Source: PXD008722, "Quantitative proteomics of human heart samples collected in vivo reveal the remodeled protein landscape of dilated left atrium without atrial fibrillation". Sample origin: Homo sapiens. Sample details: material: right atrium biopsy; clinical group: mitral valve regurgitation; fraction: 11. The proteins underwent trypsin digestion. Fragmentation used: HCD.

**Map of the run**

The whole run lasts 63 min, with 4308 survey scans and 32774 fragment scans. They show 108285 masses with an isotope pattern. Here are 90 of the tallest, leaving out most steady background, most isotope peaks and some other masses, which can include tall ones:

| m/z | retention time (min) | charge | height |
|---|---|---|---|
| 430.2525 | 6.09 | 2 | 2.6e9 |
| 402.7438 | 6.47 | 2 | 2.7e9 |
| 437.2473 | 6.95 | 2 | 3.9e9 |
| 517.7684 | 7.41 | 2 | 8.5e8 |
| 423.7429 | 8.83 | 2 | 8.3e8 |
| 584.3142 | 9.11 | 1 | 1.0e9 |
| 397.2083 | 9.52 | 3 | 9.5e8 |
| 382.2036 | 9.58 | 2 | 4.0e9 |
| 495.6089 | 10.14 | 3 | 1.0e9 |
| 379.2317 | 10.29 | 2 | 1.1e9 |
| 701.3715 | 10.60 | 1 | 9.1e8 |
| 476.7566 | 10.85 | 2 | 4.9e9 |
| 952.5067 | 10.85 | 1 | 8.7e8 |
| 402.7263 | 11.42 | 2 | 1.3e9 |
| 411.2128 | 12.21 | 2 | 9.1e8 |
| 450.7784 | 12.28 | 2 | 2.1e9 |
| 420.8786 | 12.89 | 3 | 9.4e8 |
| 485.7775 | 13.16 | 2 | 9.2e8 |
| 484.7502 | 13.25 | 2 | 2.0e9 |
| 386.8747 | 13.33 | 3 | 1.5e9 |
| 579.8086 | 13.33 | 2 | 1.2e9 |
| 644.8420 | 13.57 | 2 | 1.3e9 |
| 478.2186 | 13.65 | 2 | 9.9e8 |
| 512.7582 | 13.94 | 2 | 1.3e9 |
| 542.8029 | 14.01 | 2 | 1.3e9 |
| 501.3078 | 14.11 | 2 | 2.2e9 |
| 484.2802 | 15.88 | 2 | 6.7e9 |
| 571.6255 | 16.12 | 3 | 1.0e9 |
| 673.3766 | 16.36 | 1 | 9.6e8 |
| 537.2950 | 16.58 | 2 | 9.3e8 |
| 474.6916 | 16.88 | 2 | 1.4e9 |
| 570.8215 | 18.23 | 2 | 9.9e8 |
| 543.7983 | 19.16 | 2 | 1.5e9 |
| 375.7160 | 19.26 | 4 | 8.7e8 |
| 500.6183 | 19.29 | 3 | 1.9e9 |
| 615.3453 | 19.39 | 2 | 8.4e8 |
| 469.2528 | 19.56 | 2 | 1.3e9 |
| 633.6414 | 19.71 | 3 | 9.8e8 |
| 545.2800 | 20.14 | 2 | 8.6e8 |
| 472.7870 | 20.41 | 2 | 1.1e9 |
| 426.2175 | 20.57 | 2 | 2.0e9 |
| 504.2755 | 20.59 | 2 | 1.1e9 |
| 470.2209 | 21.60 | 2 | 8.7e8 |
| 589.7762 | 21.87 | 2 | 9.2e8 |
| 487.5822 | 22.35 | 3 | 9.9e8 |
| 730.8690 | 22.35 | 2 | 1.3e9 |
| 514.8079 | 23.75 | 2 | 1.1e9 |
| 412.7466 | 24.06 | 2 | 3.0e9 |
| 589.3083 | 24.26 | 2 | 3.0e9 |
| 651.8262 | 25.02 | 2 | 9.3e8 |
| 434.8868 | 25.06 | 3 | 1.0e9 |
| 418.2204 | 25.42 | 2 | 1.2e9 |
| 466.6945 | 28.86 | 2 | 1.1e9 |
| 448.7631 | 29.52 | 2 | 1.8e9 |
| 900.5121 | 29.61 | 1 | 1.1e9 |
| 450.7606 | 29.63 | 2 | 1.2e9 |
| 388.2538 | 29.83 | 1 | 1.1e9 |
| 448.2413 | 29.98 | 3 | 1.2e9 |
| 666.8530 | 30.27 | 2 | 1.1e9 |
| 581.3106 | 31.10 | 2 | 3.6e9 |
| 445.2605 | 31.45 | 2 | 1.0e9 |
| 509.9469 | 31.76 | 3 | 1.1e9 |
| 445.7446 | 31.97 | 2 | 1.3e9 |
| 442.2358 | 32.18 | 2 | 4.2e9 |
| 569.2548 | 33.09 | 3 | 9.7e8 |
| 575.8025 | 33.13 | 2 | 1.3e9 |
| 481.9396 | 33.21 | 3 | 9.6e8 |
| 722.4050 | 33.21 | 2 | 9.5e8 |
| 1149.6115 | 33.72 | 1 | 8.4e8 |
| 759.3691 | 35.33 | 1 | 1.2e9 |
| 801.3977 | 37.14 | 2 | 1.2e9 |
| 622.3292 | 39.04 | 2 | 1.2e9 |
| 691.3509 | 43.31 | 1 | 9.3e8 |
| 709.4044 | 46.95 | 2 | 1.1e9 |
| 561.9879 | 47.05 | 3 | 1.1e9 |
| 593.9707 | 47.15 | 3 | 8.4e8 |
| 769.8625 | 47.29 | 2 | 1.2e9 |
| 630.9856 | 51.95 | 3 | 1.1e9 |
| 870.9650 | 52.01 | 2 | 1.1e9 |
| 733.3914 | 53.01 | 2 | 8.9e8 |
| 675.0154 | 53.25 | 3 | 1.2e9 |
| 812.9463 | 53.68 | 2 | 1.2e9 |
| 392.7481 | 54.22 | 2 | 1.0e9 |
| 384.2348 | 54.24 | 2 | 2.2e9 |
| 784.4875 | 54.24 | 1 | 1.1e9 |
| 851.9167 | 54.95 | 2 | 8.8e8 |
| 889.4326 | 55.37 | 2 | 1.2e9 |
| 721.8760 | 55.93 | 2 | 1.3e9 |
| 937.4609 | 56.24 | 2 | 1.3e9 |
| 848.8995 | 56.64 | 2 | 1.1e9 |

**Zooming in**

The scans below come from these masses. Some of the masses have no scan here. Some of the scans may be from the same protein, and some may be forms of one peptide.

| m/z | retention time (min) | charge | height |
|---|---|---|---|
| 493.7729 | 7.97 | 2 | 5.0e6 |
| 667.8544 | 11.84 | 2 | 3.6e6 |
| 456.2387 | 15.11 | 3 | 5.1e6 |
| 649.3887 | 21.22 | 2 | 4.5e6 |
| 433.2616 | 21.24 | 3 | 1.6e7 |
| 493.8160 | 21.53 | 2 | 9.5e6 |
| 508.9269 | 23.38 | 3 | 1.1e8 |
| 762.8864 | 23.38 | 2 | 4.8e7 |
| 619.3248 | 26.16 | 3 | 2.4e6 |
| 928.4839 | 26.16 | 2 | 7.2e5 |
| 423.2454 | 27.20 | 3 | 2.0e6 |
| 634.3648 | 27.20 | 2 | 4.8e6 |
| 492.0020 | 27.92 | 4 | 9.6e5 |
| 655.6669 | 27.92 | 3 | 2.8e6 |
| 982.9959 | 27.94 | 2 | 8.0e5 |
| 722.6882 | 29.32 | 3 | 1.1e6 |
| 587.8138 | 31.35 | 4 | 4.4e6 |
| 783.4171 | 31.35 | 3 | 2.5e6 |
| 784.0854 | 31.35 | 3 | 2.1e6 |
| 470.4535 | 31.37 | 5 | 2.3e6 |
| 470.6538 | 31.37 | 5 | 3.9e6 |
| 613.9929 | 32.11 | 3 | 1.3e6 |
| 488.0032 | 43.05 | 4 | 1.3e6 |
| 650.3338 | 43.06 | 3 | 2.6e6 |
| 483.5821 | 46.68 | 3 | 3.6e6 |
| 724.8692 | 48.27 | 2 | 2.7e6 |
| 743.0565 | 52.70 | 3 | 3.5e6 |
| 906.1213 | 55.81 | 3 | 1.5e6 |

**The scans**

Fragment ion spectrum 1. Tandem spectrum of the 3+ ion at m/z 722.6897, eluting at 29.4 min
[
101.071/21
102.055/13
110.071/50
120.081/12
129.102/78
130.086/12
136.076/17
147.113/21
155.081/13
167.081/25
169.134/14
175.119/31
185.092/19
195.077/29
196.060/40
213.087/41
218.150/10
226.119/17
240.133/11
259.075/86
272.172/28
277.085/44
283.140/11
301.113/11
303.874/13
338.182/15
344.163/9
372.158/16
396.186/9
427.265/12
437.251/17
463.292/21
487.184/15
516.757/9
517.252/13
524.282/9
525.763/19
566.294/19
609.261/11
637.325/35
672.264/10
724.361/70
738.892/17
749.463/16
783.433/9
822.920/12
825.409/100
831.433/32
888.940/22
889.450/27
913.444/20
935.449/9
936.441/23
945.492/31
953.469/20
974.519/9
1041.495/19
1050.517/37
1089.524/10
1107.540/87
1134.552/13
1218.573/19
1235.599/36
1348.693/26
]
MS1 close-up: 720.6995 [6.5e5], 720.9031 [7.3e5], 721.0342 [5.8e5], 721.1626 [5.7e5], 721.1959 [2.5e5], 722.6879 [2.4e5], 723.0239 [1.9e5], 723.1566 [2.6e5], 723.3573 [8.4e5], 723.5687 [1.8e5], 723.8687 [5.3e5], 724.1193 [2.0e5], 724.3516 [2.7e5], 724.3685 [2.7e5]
Best match: EM[Oxidation]LN[Deamidated]GQKLQGPQTSAEVYR
Confidence in the match: high, 99%
Source protein: Glycerol-3-phosphate dehydrogenase 1-like protein (GPD1L, Q8N335)
Matched peaks: 101.071 [immonium Q]; 102.055 [a1]; 136.076 [immonium Y]; 155.081 [internal-GP]; 175.119 [y1]; 213.087 [b2-CH4SO]; 226.119 [internal-PQ]; 259.075 [b2-H2O]; 277.085 [b2]; 283.140 [internal-QGP]; 301.113 [internal-N[Deamidated]GQ]; 338.182 [y2]; 372.158 [b3-H2O]; 427.265 [internal-GQKL]; 437.251 [y3]; 487.184 [b4-H2O]; 516.757 [y9-H2O 2+]; 517.252 [y9-NH3 2+]; 525.763 [y9 2+]; 566.294 [y4]; 637.325 [y5]; 672.264 [b6-H2O]; 724.361 [y6]; 738.892 [y13 2+]; 822.920 [y15-NH3 2+]; 825.409 [y7]; 831.433 [y15 2+]; 888.940 [y16 2+]; 913.444 [b8-H2O]; 935.449 [y8-H2O]; 936.441 [y8-NH3]; 945.492 [y17 2+]; 953.469 [y8]; 1041.495 [b9-H2O]; 1050.517 [y9]; 1089.524 [y10-H2O]; 1107.540 [y10]; 1218.573 [y11-NH3]; 1235.599 [y11]; 1348.693 [y12]

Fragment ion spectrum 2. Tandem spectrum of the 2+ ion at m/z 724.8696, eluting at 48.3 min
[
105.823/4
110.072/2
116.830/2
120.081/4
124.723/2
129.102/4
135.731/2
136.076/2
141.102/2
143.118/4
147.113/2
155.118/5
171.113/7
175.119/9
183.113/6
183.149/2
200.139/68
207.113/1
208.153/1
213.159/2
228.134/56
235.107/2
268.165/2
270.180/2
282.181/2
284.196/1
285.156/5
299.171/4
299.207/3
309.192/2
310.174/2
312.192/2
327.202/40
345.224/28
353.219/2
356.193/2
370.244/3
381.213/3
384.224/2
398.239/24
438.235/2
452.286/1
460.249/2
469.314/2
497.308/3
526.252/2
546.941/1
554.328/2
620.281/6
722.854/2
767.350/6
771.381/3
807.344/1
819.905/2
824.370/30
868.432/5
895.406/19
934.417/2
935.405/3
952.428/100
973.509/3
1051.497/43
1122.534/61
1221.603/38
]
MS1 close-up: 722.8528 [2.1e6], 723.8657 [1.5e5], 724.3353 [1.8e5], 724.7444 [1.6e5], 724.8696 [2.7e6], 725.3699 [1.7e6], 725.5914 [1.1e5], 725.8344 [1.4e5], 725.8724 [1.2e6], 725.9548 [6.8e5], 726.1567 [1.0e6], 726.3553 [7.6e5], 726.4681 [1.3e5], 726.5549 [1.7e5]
Best match: NIVAVGAGFC[Carbamidomethyl]DGLR
Confidence in the match: high, 99%
Source protein: Glycerol-3-phosphate dehydrogenase 1-like protein (GPD1L, Q8N335)
Matched peaks: 120.081 [immonium F]; 143.118 [internal-VA-CO]; 171.113 [internal-VA]; 175.119 [y1]; 200.139 [a2]; 213.159 [internal-IV]; 228.134 [b2]; 270.180 [internal-VAV]; 284.196 [internal-IVA]; 285.156 [internal-VGAG]; 299.171 [internal-AVGA]; 299.207 [a3]; 309.192 [b3-H2O]; 310.174 [b3-NH3]; 327.202 [b3]; 345.224 [y3]; 370.244 [a4]; 381.213 [b4-NH3]; 398.239 [b4]; 460.249 [y4]; 469.314 [a5]; 497.308 [b5]; 526.252 [y10 2+]; 554.328 [b6]; 620.281 [y5]; 767.350 [y6]; 807.344 [y7-NH3]; 824.370 [y7]; 895.406 [y8]; 934.417 [y9-H2O]; 935.405 [y9-NH3]; 952.428 [y9]; 1051.497 [y10]; 1122.534 [y11]; 1221.603 [y12]

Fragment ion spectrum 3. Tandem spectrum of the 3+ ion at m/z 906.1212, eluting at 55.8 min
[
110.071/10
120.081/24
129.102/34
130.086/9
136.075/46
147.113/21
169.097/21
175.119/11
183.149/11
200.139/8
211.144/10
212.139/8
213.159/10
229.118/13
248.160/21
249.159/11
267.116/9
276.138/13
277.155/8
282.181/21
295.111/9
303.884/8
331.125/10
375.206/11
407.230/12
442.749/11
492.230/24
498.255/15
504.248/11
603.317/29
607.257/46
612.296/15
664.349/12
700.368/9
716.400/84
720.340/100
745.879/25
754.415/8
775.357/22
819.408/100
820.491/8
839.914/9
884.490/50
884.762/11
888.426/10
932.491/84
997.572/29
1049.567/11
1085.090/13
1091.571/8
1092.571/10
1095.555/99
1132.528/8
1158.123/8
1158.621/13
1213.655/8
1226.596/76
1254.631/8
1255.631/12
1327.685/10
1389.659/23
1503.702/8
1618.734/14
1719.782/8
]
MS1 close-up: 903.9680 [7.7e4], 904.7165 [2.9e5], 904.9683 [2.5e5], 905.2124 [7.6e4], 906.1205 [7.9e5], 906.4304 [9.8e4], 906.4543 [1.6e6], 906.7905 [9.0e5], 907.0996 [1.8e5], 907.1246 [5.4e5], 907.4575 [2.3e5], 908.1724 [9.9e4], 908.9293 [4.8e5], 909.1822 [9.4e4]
Best match: M[Oxidation]KVEVLPALTDNYMYLVIDDETK
Confidence in the match: high, 99%
Source protein: Hydroxyacylglutathione hydrolase, mitochondrial (HAGH, Q16775)
Matched peaks: 129.102 [y1-H2O]; 130.086 [y1-NH3]; 136.075 [immonium Y]; 147.113 [y1]; 169.097 [internal-PA]; 183.149 [internal-LP-CO]; 211.144 [internal-LP]; 212.139 [b2-CH4SO]; 213.159 [internal-VL]; 229.118 [internal-VE]; 248.160 [y2]; 249.159 [internal-YL-CO]; 267.116 [internal-YM-CO]; 276.138 [b2]; 277.155 [internal-YL]; 282.181 [internal-LPA]; 295.111 [internal-YM]; 331.125 [internal-TDN]; 375.206 [b3]; 407.230 [b7 2+]; 442.749 [b8 2+]; 492.230 [y4]; 498.255 [internal-PALTD]; 504.248 [b4]; 603.317 [b5]; 607.257 [y5]; 612.296 [internal-PALTDN]; 664.349 [b12 2+]; 716.400 [b6]; 720.340 [y6]; 745.879 [b13 2+]; 819.408 [y7]; 820.491 [b8-CH4SO]; 884.490 [b8]; 932.491 [y8]; 997.572 [b9]; 1095.555 [y9]; 1213.655 [b11]; 1226.596 [y10]; 1327.685 [b12]; 1389.659 [y11]; 1503.702 [y12]; 1618.734 [y13]; 1719.782 [y14]

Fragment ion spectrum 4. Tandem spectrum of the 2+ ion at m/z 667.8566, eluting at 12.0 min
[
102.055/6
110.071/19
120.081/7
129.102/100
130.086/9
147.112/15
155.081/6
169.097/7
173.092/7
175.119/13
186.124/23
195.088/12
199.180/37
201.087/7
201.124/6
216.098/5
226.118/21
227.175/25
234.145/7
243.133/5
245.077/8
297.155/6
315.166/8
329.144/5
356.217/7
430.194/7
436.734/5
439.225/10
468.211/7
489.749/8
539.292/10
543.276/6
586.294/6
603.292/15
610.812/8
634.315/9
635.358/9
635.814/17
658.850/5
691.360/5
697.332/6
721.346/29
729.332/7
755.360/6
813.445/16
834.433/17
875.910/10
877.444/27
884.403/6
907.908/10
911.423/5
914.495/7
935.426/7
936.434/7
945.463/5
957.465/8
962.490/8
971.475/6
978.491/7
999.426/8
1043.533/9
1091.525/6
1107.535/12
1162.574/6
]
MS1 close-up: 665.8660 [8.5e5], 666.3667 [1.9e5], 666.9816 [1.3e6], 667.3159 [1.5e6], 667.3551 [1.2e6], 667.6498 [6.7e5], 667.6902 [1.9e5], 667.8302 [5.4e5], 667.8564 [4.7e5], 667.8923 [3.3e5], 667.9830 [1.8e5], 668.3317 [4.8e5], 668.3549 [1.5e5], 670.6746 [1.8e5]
Best match: ILETPQKM[Oxidation]TEK with an M+1 precursor
Confidence in the match: high, 98%
Source protein: Isoform 5 of Microtubule-associated protein 4 (MAP4, P27816-5) (or a close relative)
Matched peaks: 102.055 [immonium E]; 129.102 [y1-H2O]; 130.086 [y1-NH3]; 147.112 [y1]; 199.180 [a2]; 227.175 [b2]; 356.217 [b3]; 439.225 [y7 2+]; 489.749 [y8 2+]; 610.812 [y10 2+]; 635.358 [precursor-CH4SO 2+]; 813.445 [y7-CH4SO]; 877.444 [y7]; 914.495 [y8-CH4SO]; 978.491 [y8]; 1043.533 [y9-CH4SO]; 1107.535 [y9]

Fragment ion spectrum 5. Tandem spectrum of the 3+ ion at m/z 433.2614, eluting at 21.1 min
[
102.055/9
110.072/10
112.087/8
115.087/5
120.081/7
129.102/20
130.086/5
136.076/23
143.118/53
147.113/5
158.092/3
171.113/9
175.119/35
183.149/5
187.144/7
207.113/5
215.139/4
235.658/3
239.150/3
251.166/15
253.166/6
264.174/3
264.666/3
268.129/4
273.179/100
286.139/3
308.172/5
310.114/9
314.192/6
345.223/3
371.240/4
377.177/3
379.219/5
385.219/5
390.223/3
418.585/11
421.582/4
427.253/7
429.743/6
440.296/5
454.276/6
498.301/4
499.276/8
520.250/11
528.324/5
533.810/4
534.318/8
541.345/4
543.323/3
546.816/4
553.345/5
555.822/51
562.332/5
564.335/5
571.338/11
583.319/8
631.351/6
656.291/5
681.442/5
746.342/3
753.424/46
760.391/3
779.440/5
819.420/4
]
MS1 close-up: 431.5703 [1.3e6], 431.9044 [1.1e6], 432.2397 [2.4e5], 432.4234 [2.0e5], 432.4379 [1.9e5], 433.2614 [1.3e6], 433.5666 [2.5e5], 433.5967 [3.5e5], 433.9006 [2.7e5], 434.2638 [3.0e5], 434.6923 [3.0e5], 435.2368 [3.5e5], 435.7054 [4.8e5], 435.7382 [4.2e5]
Best match: GILRTPDTIRR
Confidence in the match: high, 99%
Source protein: Clathrin heavy chain 1 (CLTC, Q00610)
Matched peaks: 112.087 [immonium R-NH3]; 143.118 [a2]; 158.092 [y1-NH3]; 171.113 [b2]; 175.119 [y1]; 187.144 [internal-TI-CO]; 215.139 [internal-TI]; 264.174 [y4-H2O 2+]; 264.666 [y4-NH3 2+]; 273.179 [y4 2+]; 314.192 [y2-NH3]; 371.240 [internal-LRT]; 379.219 [y6 2+]; 427.253 [precursor-H2O 3+]; 429.743 [y7 2+]; 440.296 [b4]; 499.276 [y8-NH3 2+]; 528.324 [y4-NH3]; 541.345 [b5]; 555.822 [y9-NH3 2+]; 562.332 [b10 2+]; 564.335 [y9 2+]; 583.319 [internal-PDTIR]; 753.424 [b7]

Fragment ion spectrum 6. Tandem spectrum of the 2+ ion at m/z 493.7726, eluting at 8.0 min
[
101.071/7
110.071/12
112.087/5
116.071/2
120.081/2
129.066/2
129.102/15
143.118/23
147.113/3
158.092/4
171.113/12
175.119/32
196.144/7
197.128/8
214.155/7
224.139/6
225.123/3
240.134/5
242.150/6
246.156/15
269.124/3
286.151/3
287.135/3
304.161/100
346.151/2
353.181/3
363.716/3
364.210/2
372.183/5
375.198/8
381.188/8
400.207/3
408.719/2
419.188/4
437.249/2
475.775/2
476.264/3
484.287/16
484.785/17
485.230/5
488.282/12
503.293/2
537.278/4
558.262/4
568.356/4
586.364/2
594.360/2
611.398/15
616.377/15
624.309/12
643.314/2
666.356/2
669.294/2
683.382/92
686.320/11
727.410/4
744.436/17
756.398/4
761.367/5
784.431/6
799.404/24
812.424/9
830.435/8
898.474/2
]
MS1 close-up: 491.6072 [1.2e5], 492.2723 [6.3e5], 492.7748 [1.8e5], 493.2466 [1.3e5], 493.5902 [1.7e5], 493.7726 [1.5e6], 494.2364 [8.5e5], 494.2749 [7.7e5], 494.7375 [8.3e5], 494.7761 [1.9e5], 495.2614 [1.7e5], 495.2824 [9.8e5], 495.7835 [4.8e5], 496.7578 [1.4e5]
Best match: AVLQRDER
Confidence in the match: fairly high, 95%
Source protein: Protein farnesyltransferase/geranylgeranyltransferase type-1 subunit alpha (FNTA, P49354)
Matched peaks: 101.071 [immonium Q]; 112.087 [immonium R-NH3]; 143.118 [a2]; 158.092 [y1-NH3]; 171.113 [b2]; 175.119 [y1]; 214.155 [internal-LQ-CO]; 242.150 [internal-LQ]; 286.151 [y2-H2O]; 287.135 [y2-NH3]; 304.161 [y2]; 400.207 [y6-NH3 2+]; 408.719 [y6 2+]; 419.188 [y3]; 558.262 [y4-NH3]; 568.356 [b5]; 666.356 [b6-NH3]; 683.382 [b6]; 686.320 [y5-NH3]; 784.431 [a7]; 799.404 [y6-NH3]; 812.424 [b7]; 898.474 [y7-NH3]

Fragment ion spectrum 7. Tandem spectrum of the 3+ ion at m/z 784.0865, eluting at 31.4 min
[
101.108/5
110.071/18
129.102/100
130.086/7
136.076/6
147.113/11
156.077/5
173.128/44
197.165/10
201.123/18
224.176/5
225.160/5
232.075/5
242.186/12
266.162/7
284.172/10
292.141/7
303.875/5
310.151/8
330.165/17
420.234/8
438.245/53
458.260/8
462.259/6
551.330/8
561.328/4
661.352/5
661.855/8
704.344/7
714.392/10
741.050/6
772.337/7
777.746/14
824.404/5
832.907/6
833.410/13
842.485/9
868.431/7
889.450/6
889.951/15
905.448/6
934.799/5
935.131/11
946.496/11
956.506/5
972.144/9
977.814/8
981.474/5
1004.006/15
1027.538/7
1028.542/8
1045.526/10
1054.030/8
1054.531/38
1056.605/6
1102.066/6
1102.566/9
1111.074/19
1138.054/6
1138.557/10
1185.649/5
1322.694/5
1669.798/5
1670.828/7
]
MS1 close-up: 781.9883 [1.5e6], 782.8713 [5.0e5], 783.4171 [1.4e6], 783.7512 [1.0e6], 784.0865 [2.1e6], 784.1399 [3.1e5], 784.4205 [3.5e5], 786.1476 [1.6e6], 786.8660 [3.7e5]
Best match: KLTDIINNDHENVKYLPGHK with an M+2 precursor
Confidence in the match: high, 98%
Source protein: Glycerol-3-phosphate dehydrogenase 1-like protein (GPD1L, Q8N335)
Matched peaks: 101.108 [a1]; 110.071 [immonium H]; 129.102 [y1-H2O]; 130.086 [y1-NH3]; 136.076 [immonium Y]; 147.113 [y1]; 224.176 [b2-H2O]; 225.160 [b2-NH3]; 242.186 [b2]; 266.162 [y2-H2O]; 284.172 [y2]; 292.141 [internal-PGH]; 330.165 [internal-LTD]; 420.234 [y4-H2O]; 438.245 [y4]; 458.260 [b4]; 551.330 [y5]; 661.352 [y11 2+]; 661.855 [y11 2+ isotope]; 704.344 [b12 2+]; 714.392 [y6]; 777.746 [precursor-NH3 3+]; 832.907 [y14 2+]; 833.410 [y14 2+ isotope]; 842.485 [y7]; 889.450 [y15 2+]; 889.951 [y15 2+ isotope]; 1027.538 [b9]; 1028.542 [b9 isotope]; 1045.526 [y18-NH3 2+]; 1054.030 [y18 2+]; 1054.531 [y18 2+ isotope]; 1102.066 [y19-NH3 2+]; 1102.566 [y19-NH3 2+ isotope]

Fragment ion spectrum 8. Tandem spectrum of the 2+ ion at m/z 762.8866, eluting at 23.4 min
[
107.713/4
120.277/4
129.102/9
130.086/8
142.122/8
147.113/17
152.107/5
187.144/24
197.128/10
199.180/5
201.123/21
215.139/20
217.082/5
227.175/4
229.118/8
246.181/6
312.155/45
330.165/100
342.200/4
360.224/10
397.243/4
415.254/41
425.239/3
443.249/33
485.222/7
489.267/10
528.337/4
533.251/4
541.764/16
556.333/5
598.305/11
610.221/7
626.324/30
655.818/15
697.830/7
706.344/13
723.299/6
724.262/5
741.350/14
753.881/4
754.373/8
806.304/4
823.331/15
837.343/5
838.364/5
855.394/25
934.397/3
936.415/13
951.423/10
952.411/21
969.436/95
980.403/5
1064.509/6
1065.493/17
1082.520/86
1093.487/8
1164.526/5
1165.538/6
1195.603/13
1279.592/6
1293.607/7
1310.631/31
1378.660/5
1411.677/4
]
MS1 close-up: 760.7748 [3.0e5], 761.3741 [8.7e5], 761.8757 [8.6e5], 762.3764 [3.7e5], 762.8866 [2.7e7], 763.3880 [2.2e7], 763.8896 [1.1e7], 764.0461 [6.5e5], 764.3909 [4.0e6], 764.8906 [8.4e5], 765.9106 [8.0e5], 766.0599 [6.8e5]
Best match: LTDIINNDHENVK
Confidence in the match: high, 99%
Source protein: Glycerol-3-phosphate dehydrogenase 1-like protein (GPD1L, Q8N335)
Matched peaks: 129.102 [y1-H2O]; 130.086 [y1-NH3]; 147.113 [y1]; 187.144 [a2]; 197.128 [b2-H2O]; 199.180 [internal-II-CO]; 201.123 [internal-DI-CO]; 215.139 [b2]; 217.082 [internal-TD]; 227.175 [internal-II]; 229.118 [internal-DI]; 246.181 [y2]; 312.155 [b3-H2O]; 330.165 [b3]; 342.200 [internal-DII]; 360.224 [y3]; 415.254 [a4]; 425.239 [b4-H2O]; 443.249 [b4]; 485.222 [y8 2+]; 489.267 [y4]; 528.337 [a5]; 533.251 [y9-NH3 2+]; 541.764 [y9 2+]; 556.333 [b5]; 598.305 [y10 2+]; 626.324 [y5]; 655.818 [y11 2+]; 697.830 [y12-NH3 2+]; 706.344 [y12 2+]; 741.350 [y6]; 753.881 [precursor-H2O 2+]; 754.373 [precursor-NH3 2+]; 838.364 [y7-NH3]; 855.394 [y7]; 951.423 [y8-H2O]; 952.411 [y8-NH3]; 969.436 [y8]; 1064.509 [y9-H2O]; 1065.493 [y9-NH3]; 1082.520 [y9]; 1165.538 [b10]; 1195.603 [y10]; 1279.592 [b11]; 1293.607 [y11-NH3]; 1310.631 [y11]; 1378.660 [b12]; 1411.677 [y12]

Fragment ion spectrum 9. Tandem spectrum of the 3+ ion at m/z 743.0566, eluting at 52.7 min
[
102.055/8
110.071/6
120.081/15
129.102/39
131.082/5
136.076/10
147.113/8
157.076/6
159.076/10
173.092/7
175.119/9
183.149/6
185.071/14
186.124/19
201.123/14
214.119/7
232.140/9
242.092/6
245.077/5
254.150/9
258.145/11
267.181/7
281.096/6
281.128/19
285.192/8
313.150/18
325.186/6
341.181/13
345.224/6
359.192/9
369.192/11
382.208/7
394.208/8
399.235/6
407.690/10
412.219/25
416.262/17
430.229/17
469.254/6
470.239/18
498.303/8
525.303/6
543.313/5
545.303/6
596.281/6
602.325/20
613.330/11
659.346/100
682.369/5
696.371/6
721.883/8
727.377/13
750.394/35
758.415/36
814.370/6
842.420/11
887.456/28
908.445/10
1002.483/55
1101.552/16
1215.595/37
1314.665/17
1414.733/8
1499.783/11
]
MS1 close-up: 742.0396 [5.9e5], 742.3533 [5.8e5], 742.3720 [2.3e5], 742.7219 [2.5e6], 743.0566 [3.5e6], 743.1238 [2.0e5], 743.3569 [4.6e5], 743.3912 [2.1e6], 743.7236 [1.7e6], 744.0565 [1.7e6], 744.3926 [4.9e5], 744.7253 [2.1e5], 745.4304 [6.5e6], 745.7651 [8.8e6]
Best match: unidentified

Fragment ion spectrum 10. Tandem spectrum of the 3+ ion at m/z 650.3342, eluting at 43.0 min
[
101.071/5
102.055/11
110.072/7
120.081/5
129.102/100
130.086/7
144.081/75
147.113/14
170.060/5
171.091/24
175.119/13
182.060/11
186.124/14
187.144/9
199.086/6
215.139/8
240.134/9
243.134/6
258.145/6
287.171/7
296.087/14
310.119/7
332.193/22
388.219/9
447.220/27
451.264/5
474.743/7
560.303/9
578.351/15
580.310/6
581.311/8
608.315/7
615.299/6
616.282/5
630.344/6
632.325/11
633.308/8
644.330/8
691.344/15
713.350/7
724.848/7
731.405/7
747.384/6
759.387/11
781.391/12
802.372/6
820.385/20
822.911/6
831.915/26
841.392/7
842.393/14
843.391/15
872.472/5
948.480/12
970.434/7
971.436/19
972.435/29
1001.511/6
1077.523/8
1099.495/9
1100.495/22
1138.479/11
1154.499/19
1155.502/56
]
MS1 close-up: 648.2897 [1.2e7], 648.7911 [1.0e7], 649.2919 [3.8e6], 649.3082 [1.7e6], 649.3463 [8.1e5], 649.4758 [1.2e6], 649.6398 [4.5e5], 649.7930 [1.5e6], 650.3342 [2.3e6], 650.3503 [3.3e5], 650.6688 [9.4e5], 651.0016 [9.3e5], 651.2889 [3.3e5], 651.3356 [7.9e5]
Best match: TGKTIEELEKEMLN[Deamidated]GQK
Confidence in the match: high, 99%
Source protein: Glycerol-3-phosphate dehydrogenase 1-like protein (GPD1L, Q8N335)
Matched peaks: 101.071 [immonium Q]; 102.055 [immonium E]; 129.102 [y1-H2O]; 130.086 [y1-NH3]; 147.113 [y1]; 258.145 [y2-NH3]; 287.171 [b3]; 332.193 [y3]; 388.219 [b4]; 447.220 [y4]; 474.743 [y8 2+]; 560.303 [y5]; 630.344 [b6]; 644.330 [precursor-H2O 3+]; 691.344 [y6]; 724.848 [y12 2+]; 759.387 [b7]; 781.391 [y13 2+]; 802.372 [y7-H2O]; 820.385 [y7]; 822.911 [y14-H2O 2+]; 831.915 [y14 2+]; 872.472 [b8]; 948.480 [y8]; 1001.511 [b9]; 1077.523 [y9]

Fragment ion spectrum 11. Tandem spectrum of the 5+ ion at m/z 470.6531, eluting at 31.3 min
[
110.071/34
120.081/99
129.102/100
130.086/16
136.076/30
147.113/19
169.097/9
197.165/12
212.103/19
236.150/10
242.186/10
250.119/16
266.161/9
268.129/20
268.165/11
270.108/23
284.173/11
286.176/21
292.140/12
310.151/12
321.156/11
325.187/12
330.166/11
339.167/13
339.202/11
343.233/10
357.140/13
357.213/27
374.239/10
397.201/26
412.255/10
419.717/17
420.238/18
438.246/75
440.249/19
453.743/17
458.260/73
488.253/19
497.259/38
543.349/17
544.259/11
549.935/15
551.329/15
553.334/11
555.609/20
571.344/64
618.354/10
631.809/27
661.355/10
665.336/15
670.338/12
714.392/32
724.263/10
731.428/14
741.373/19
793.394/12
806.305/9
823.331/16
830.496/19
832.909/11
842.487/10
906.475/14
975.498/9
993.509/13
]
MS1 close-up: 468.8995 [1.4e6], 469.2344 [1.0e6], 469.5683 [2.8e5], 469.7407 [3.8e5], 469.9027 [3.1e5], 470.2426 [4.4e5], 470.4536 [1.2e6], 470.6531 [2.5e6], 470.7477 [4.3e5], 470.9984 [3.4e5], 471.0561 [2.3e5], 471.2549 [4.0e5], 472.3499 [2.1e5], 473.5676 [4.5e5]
Best match: KLTDIINNDHENVKYLPGHK with an M+1 precursor
Confidence in the match: high, 99%
Source protein: Glycerol-3-phosphate dehydrogenase 1-like protein (GPD1L, Q8N335)
Matched peaks: 110.071 [immonium H]; 129.102 [y1-H2O]; 130.086 [y1-NH3]; 136.076 [immonium Y]; 147.113 [y1]; 242.186 [b2]; 266.161 [y2-H2O]; 268.165 [internal-LPG]; 284.173 [y2]; 286.176 [b5 2+]; 292.140 [internal-PGH]; 330.166 [internal-LTD]; 343.233 [b3]; 420.238 [y4-H2O]; 438.246 [y4]; 440.249 [b4-H2O]; 458.260 [b4]; 543.349 [a5]; 551.329 [y5]; 553.334 [b5-H2O]; 555.609 [y14 3+]; 571.344 [b5]; 661.355 [y11 2+]; 714.392 [y6]; 832.909 [y14 2+]; 842.487 [y7]

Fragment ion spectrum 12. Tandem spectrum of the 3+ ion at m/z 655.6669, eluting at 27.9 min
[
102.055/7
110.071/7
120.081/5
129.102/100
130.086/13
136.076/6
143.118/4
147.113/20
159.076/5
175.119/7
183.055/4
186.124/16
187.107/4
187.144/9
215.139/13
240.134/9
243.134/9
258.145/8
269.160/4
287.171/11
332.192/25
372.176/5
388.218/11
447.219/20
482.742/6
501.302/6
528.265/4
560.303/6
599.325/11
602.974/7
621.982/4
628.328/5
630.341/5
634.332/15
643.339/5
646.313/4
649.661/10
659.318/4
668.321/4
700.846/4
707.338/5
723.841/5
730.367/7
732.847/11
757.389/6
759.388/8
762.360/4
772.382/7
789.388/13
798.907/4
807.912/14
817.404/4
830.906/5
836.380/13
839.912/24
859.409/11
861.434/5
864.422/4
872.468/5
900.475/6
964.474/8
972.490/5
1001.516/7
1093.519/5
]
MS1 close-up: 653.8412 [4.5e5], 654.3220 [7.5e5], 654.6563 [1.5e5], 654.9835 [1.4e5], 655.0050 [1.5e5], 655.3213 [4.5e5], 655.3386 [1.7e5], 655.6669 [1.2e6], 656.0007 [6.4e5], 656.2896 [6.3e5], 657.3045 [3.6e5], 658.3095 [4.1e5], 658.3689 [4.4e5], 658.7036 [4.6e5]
Relative to scan 10, the neutral mass is about 16.00 Da heavier. Recurring here: that scan's b6, b7, b8, b9, y1, y3, y4 and y5. Moved by the same mass, divided by the ion's charge: scan 10's y6 to 707.338, y7 to 836.380, y8 to 964.474, y8 2+ to 482.742, y9 to 1093.519.
Best match: TGKTIEELEKEM[Oxidation]LN[Deamidated]GQK
Confidence in the match: high, 99%
Source protein: Glycerol-3-phosphate dehydrogenase 1-like protein (GPD1L, Q8N335)
Matched peaks: 102.055 [immonium E]; 129.102 [y1-H2O]; 130.086 [y1-NH3]; 147.113 [y1]; 159.076 [b2]; 186.124 [internal-GK]; 187.144 [internal-TI-CO]; 215.139 [internal-TI]; 243.134 [internal-IE]; 258.145 [y2-NH3]; 269.160 [b3-H2O]; 287.171 [b3]; 332.192 [y3]; 372.176 [internal-IEE]; 388.218 [b4]; 447.219 [y4]; 482.742 [y8 2+]; 501.302 [b5]; 560.303 [y5]; 602.974 [y15 3+]; 621.982 [y16 3+]; 630.341 [b6]; 634.332 [precursor-CH4SO 3+]; 643.339 [y6-CH4SO]; 649.661 [precursor-H2O 3+]; 659.318 [y11-H2O 2+]; 668.321 [y11 2+]; 700.846 [y12-CH4SO 2+]; 707.338 [y6]; 723.841 [y12-H2O 2+]; 732.847 [y12 2+]; 757.389 [y13-CH4SO 2+]; 759.388 [b7]; 772.382 [y7-CH4SO]; 789.388 [y13 2+]; 807.912 [y14-CH4SO 2+]; 817.404 [b14 2+]; 830.906 [y14-H2O 2+]; 836.380 [y7]; 839.912 [y14 2+]; 872.468 [b8]; 900.475 [y8-CH4SO]; 964.474 [y8]; 1001.516 [b9]; 1093.519 [y9]

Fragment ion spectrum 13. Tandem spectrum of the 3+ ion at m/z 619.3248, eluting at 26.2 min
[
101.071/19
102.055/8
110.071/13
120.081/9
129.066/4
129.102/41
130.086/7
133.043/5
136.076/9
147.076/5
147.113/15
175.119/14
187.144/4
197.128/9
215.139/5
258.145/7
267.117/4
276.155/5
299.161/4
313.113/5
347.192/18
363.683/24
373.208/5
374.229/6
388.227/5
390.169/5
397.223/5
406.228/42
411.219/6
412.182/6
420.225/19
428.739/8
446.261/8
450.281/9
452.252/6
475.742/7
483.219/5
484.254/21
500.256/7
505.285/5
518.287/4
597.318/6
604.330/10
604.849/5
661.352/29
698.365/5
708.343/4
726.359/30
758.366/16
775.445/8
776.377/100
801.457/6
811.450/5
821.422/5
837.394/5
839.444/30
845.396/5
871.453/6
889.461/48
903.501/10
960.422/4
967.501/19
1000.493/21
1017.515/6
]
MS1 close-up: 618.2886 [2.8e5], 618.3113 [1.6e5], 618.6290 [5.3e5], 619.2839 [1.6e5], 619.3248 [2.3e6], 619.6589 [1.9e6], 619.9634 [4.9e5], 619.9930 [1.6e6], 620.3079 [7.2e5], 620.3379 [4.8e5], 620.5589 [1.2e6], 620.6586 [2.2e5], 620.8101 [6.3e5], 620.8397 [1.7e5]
Best match: KAHIM[Oxidation]EIQLN[Deamidated]GGTVAEK
Confidence in the match: high, 99%
Source protein: Ribosomal protein uL3-like (RPL3L, Q92901)
Matched peaks: 101.071 [immonium Q]; 102.055 [immonium E]; 110.071 [immonium H]; 129.102 [y1-H2O]; 130.086 [y1-NH3]; 147.113 [y1]; 258.145 [y2-H2O]; 276.155 [y2]; 299.161 [b5 2+]; 347.192 [y3]; 363.683 [b6 2+]; 390.169 [internal-IM[Oxidation]E]; 411.219 [b7-H2O 2+]; 420.225 [b7 2+]; 446.261 [y4]; 450.281 [b4]; 475.742 [b8-NH3 2+]; 484.254 [b8 2+]; 500.256 [y10-H2O 2+]; 597.318 [b5]; 604.330 [y6]; 661.352 [y7]; 698.365 [a6]; 708.343 [b6-H2O]; 726.359 [b6]; 758.366 [y8-H2O]; 775.445 [b7-CH4SO]; 776.377 [y8]; 811.450 [a7]; 839.444 [b7]; 871.453 [y9-H2O]; 889.461 [y9]; 903.501 [b8-CH4SO]; 967.501 [b8]; 1000.493 [y10-NH3]; 1017.515 [y10]

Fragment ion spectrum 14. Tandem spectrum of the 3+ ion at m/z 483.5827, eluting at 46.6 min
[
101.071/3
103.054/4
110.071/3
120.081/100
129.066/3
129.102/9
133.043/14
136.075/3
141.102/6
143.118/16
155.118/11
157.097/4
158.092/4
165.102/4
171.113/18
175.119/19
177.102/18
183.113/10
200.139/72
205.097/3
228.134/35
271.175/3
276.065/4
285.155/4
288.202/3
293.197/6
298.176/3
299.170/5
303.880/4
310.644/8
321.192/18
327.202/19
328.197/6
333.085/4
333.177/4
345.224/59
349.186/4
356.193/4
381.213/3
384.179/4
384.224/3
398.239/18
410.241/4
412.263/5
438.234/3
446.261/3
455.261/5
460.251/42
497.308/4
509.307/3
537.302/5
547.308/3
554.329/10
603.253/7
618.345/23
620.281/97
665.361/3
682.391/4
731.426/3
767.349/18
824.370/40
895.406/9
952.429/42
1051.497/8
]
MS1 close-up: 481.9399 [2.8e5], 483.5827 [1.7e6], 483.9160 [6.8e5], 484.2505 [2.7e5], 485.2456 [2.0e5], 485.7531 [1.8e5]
Same neutral mass as scan 2, in a different charge state, but 2 min earlier. Shared peaks include scan 2's y3, y4, y5, y6, y7, y8, y9 and y10.
Best match: NIVAVGAGFC[Carbamidomethyl]DGLR
Confidence in the match: high, 99%
Source protein: Glycerol-3-phosphate dehydrogenase 1-like protein (GPD1L, Q8N335)
Matched peaks: 101.071 [internal-GA-CO]; 120.081 [immonium F]; 129.066 [internal-GA]; 129.102 [internal-VG-CO]; 133.043 [immonium C(cam)]; 143.118 [internal-VA-CO]; 157.097 [internal-VG]; 158.092 [y1-NH3]; 171.113 [internal-VA]; 175.119 [y1]; 177.102 [internal-GF-CO]; 200.139 [a2]; 205.097 [internal-GF]; 228.134 [b2]; 271.175 [y2-NH3]; 276.065 [internal-C[Carbamidomethyl]D]; 285.155 [internal-VGAG]; 288.202 [y2]; 299.170 [internal-AVGA]; 310.644 [y5 2+]; 327.202 [b3]; 328.197 [y3-NH3]; 333.085 [internal-C[Carbamidomethyl]DG]; 345.224 [y3]; 381.213 [b4-NH3]; 384.179 [y6 2+]; 398.239 [b4]; 460.251 [y4]; 497.308 [b5]; 537.302 [b6-NH3]; 554.329 [b6]; 603.253 [y5-NH3]; 620.281 [y5]; 665.361 [b8-NH3]; 682.391 [b8]; 767.349 [y6]; 824.370 [y7]; 895.406 [y8]; 952.429 [y9]; 1051.497 [y10]

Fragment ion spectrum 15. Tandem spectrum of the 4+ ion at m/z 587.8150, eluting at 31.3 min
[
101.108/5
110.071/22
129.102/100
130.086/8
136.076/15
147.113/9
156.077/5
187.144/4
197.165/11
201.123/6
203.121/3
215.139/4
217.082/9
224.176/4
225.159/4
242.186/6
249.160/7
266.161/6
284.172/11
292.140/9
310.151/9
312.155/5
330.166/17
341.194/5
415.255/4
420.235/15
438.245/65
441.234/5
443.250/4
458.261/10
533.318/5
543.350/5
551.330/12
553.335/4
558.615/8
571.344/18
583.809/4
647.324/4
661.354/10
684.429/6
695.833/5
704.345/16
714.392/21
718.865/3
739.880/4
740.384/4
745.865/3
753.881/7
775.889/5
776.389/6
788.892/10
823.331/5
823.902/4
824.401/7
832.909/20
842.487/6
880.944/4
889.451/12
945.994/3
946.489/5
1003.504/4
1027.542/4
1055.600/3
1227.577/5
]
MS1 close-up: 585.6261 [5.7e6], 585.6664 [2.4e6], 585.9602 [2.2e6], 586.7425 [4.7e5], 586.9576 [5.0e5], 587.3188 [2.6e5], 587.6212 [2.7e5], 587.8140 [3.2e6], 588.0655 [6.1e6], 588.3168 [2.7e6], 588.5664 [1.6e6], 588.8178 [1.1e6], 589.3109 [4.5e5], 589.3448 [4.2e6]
Best match: KLTDIINNDHENVKYLPGHK
Confidence in the match: high, 99%
Source protein: Glycerol-3-phosphate dehydrogenase 1-like protein (GPD1L, Q8N335)
Matched peaks: 101.108 [a1]; 110.071 [immonium H]; 129.102 [y1-H2O]; 130.086 [y1-NH3]; 136.076 [immonium Y]; 147.113 [y1]; 187.144 [internal-LT-CO]; 215.139 [internal-LT]; 217.082 [internal-TD]; 224.176 [b2-H2O]; 225.159 [b2-NH3]; 242.186 [b2]; 266.161 [y2-H2O]; 284.172 [y2]; 292.140 [internal-PGH]; 312.155 [internal-LTD-H2O]; 330.166 [internal-LTD]; 341.194 [y3]; 420.235 [y4-H2O]; 438.245 [y4]; 441.234 [y11 3+]; 443.250 [internal-LTDI]; 458.261 [b4]; 543.350 [a5]; 551.330 [y5]; 553.335 [b5-H2O]; 571.344 [b5]; 647.324 [b11 2+]; 661.354 [y11 2+]; 684.429 [b6]; 695.833 [b12-NH3 2+]; 704.345 [b12 2+]; 714.392 [y6]; 718.865 [y12 2+]; 753.881 [b13 2+]; 775.889 [y13 2+]; 776.389 [y13 2+ isotope]; 823.902 [y14-H2O 2+]; 824.401 [y14-NH3 2+]; 832.909 [y14 2+]; 842.487 [y7]; 880.944 [y15-NH3 2+]; 889.451 [y15 2+]; 945.994 [y16 2+]; 946.489 [y16 2+ isotope]; 1003.504 [y17 2+]; 1027.542 [b9]; 1055.600 [y9]

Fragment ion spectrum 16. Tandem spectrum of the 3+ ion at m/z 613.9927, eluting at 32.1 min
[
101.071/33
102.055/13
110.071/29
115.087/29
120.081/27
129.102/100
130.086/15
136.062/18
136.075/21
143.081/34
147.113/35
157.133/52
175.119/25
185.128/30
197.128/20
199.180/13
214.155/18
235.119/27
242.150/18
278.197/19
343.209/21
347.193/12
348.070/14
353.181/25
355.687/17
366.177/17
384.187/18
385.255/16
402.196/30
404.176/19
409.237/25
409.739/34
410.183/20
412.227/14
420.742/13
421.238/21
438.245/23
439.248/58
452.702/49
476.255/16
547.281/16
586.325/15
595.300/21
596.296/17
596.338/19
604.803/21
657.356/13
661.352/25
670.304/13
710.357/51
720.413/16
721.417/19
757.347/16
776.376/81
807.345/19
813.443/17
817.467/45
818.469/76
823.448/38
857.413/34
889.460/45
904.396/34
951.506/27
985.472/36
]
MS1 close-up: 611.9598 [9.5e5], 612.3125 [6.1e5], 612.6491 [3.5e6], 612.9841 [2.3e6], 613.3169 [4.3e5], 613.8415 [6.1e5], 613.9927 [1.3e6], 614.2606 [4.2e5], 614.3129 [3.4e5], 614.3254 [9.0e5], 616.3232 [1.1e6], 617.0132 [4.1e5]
Against scan 13, the neutral mass is about 16.00 Da lighter. Shared peaks include that scan's y1, y3, y7, y8 and y9. Shifted by that mass, divided by the ion's charge: that scan's b6 2+ to 355.687, b7 to 823.448, b7 2+ to 412.227, b8 to 951.506, b8 2+ to 476.255.
Best match: KAHIMEIQLN[Deamidated]GGTVAEK
Confidence in the match: low, 55%
Source protein: Ribosomal protein uL3-like (RPL3L, Q92901), if the peptide is right
Matched peaks: 101.071 [immonium Q]; 102.055 [immonium E]; 110.071 [immonium H]; 129.102 [y1-H2O]; 130.086 [y1-NH3]; 147.113 [y1]; 347.193 [y3]; 355.687 [b6 2+]; 412.227 [b7 2+]; 476.255 [b8 2+]; 661.352 [y7]; 776.376 [y8]; 823.448 [b7]; 889.460 [y9]; 951.506 [b8]

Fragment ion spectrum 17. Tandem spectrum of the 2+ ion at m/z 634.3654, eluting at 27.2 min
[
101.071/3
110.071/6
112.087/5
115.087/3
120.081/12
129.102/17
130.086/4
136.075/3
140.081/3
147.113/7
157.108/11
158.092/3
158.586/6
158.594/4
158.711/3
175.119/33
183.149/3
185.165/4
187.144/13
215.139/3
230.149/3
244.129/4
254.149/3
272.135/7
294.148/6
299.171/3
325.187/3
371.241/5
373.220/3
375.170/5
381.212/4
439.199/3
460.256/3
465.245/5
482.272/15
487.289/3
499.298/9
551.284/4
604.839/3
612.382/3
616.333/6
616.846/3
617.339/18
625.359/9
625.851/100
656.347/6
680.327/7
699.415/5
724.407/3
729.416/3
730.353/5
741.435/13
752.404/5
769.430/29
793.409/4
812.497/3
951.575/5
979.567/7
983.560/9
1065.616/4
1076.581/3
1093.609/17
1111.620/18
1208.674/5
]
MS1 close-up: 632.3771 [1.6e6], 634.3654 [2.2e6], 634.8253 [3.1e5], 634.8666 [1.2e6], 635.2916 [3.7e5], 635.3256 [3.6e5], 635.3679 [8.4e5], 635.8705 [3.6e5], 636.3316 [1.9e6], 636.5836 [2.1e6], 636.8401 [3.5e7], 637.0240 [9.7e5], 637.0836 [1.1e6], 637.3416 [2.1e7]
Best match: RQGNLSLPLNR
Confidence in the match: high, 99%
Source protein: NAD kinase 2, mitochondrial (NADK2, Q4G0N4)
Matched peaks: 101.071 [immonium Q]; 112.087 [immonium R-NH3]; 157.108 [y1-H2O]; 158.092 [y1-NH3]; 175.119 [y1]; 272.135 [y2-NH3]; 325.187 [internal-PLN]; 482.272 [y4-NH3]; 499.298 [y4]; 612.382 [y5]; 625.359 [precursor-H2O 2+]; 625.851 [precursor-NH3 2+]; 656.347 [b6]; 699.415 [y6]; 741.435 [a7]; 752.404 [b7-NH3]; 769.430 [b7]; 812.497 [y7]; 951.575 [a9]; 979.567 [b9]; 983.560 [y9]; 1065.616 [a10]; 1076.581 [b10-NH3]; 1093.609 [b10]; 1111.620 [y10]

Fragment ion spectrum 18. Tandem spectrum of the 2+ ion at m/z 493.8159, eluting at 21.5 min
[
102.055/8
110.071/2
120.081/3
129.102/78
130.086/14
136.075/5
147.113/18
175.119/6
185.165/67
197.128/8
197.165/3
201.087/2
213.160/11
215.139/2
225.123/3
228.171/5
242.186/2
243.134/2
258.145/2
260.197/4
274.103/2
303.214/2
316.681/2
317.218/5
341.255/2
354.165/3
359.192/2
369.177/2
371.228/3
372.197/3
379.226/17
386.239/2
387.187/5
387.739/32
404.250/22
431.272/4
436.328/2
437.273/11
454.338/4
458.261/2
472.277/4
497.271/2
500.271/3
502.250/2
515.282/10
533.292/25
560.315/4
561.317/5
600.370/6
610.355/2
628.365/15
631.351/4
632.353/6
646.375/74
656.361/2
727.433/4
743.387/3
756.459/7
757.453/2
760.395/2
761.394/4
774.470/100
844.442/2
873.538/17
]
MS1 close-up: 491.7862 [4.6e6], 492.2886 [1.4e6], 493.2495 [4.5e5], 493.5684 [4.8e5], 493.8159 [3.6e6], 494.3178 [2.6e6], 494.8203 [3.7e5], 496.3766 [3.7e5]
Best match: LVKLESGLK
Confidence in the match: high, 99%
Source protein: Hydroxyacylglutathione hydrolase, mitochondrial (HAGH, Q16775)
Matched peaks: 102.055 [immonium E]; 129.102 [y1-H2O]; 130.086 [y1-NH3]; 147.113 [y1]; 185.165 [a2]; 213.160 [b2]; 215.139 [internal-LE-CO]; 225.123 [internal-LE-H2O]; 228.171 [internal-VK]; 242.186 [y2-H2O]; 243.134 [internal-LE]; 258.145 [y5-H2O 2+]; 260.197 [y2]; 274.103 [internal-ESG]; 317.218 [y3]; 341.255 [b3]; 371.228 [internal-KLE]; 379.226 [y7-NH3 2+]; 386.239 [y4-H2O]; 387.187 [internal-LESG]; 387.739 [y7 2+]; 404.250 [y4]; 436.328 [b4-H2O]; 437.273 [y8 2+]; 454.338 [b4]; 458.261 [internal-KLES]; 515.282 [y5-H2O]; 533.292 [y5]; 628.365 [y6-H2O]; 646.375 [y6]; 727.433 [b7]; 756.459 [y7-H2O]; 774.470 [y7]; 873.538 [y8]

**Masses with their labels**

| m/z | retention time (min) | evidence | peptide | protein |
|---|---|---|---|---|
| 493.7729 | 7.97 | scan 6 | AVLQRDER | FNTA |
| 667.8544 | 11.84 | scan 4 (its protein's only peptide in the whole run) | ILETPQKM[Oxidation]TEK with an M+1 precursor | MAP4 (or a close relative) (rests on one peptide) |
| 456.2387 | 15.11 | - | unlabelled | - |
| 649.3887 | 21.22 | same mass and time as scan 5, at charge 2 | GILRTPDTIRR | CLTC |
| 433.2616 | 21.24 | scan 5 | GILRTPDTIRR | CLTC |
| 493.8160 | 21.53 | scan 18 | LVKLESGLK | HAGH |
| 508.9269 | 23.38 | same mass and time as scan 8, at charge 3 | LTDIINNDHENVK | GPD1L |
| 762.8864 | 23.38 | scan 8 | LTDIINNDHENVK | GPD1L |
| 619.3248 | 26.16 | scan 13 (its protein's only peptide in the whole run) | KAHIM[Oxidation]EIQLN[Deamidated]GGTVAEK | RPL3L (rests on one peptide) |
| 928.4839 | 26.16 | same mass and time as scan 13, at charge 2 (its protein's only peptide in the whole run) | KAHIM[Oxidation]EIQLN[Deamidated]GGTVAEK | RPL3L (rests on one peptide) |
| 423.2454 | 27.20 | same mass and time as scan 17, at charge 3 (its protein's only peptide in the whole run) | RQGNLSLPLNR | NADK2 (rests on one peptide) |
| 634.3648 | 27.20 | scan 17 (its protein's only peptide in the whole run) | RQGNLSLPLNR | NADK2 (rests on one peptide) |
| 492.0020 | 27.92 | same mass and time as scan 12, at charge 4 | TGKTIEELEKEM[Oxidation]LN[Deamidated]GQK | GPD1L |
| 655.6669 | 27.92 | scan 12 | TGKTIEELEKEM[Oxidation]LN[Deamidated]GQK | GPD1L |
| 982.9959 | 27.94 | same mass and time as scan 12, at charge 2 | TGKTIEELEKEM[Oxidation]LN[Deamidated]GQK | GPD1L |
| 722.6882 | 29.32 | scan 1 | EM[Oxidation]LN[Deamidated]GQKLQGPQTSAEVYR | GPD1L |
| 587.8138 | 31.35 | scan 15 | KLTDIINNDHENVKYLPGHK | GPD1L |
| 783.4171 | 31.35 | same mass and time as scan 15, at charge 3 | KLTDIINNDHENVKYLPGHK | GPD1L |
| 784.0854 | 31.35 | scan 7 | KLTDIINNDHENVKYLPGHK with an M+2 precursor | GPD1L |
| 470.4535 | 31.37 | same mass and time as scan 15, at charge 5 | KLTDIINNDHENVKYLPGHK | GPD1L |
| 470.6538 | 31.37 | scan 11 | KLTDIINNDHENVKYLPGHK with an M+1 precursor | GPD1L |
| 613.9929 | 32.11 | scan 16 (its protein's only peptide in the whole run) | KAHIMEIQLN[Deamidated]GGTVAEK (uncertain) | RPL3L, if the peptide is right (rests on one peptide) |
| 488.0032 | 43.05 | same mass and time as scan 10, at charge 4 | TGKTIEELEKEMLN[Deamidated]GQK | GPD1L |
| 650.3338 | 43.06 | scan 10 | TGKTIEELEKEMLN[Deamidated]GQK | GPD1L |
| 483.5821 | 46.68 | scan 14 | NIVAVGAGFC[Carbamidomethyl]DGLR | GPD1L |
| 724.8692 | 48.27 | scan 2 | NIVAVGAGFC[Carbamidomethyl]DGLR | GPD1L |
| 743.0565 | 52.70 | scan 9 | unlabelled | - |
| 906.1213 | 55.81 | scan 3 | M[Oxidation]KVEVLPALTDNYMYLVIDDETK | HAGH |

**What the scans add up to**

- Scans 1, 2, 7, 8, 10, 11, 12, 14 and 15: 5 peptides of Glycerol-3-phosphate dehydrogenase 1-like protein (GPD1L, Q8N335). These scans cover residues 51-70, 207-220 and 282-310 of its 351 residues.
- Scans 3 and 18: 2 peptides of Hydroxyacylglutathione hydrolase, mitochondrial (HAGH, Q16775). These scans cover residues 49-71 and 114-122 of its 308 residues.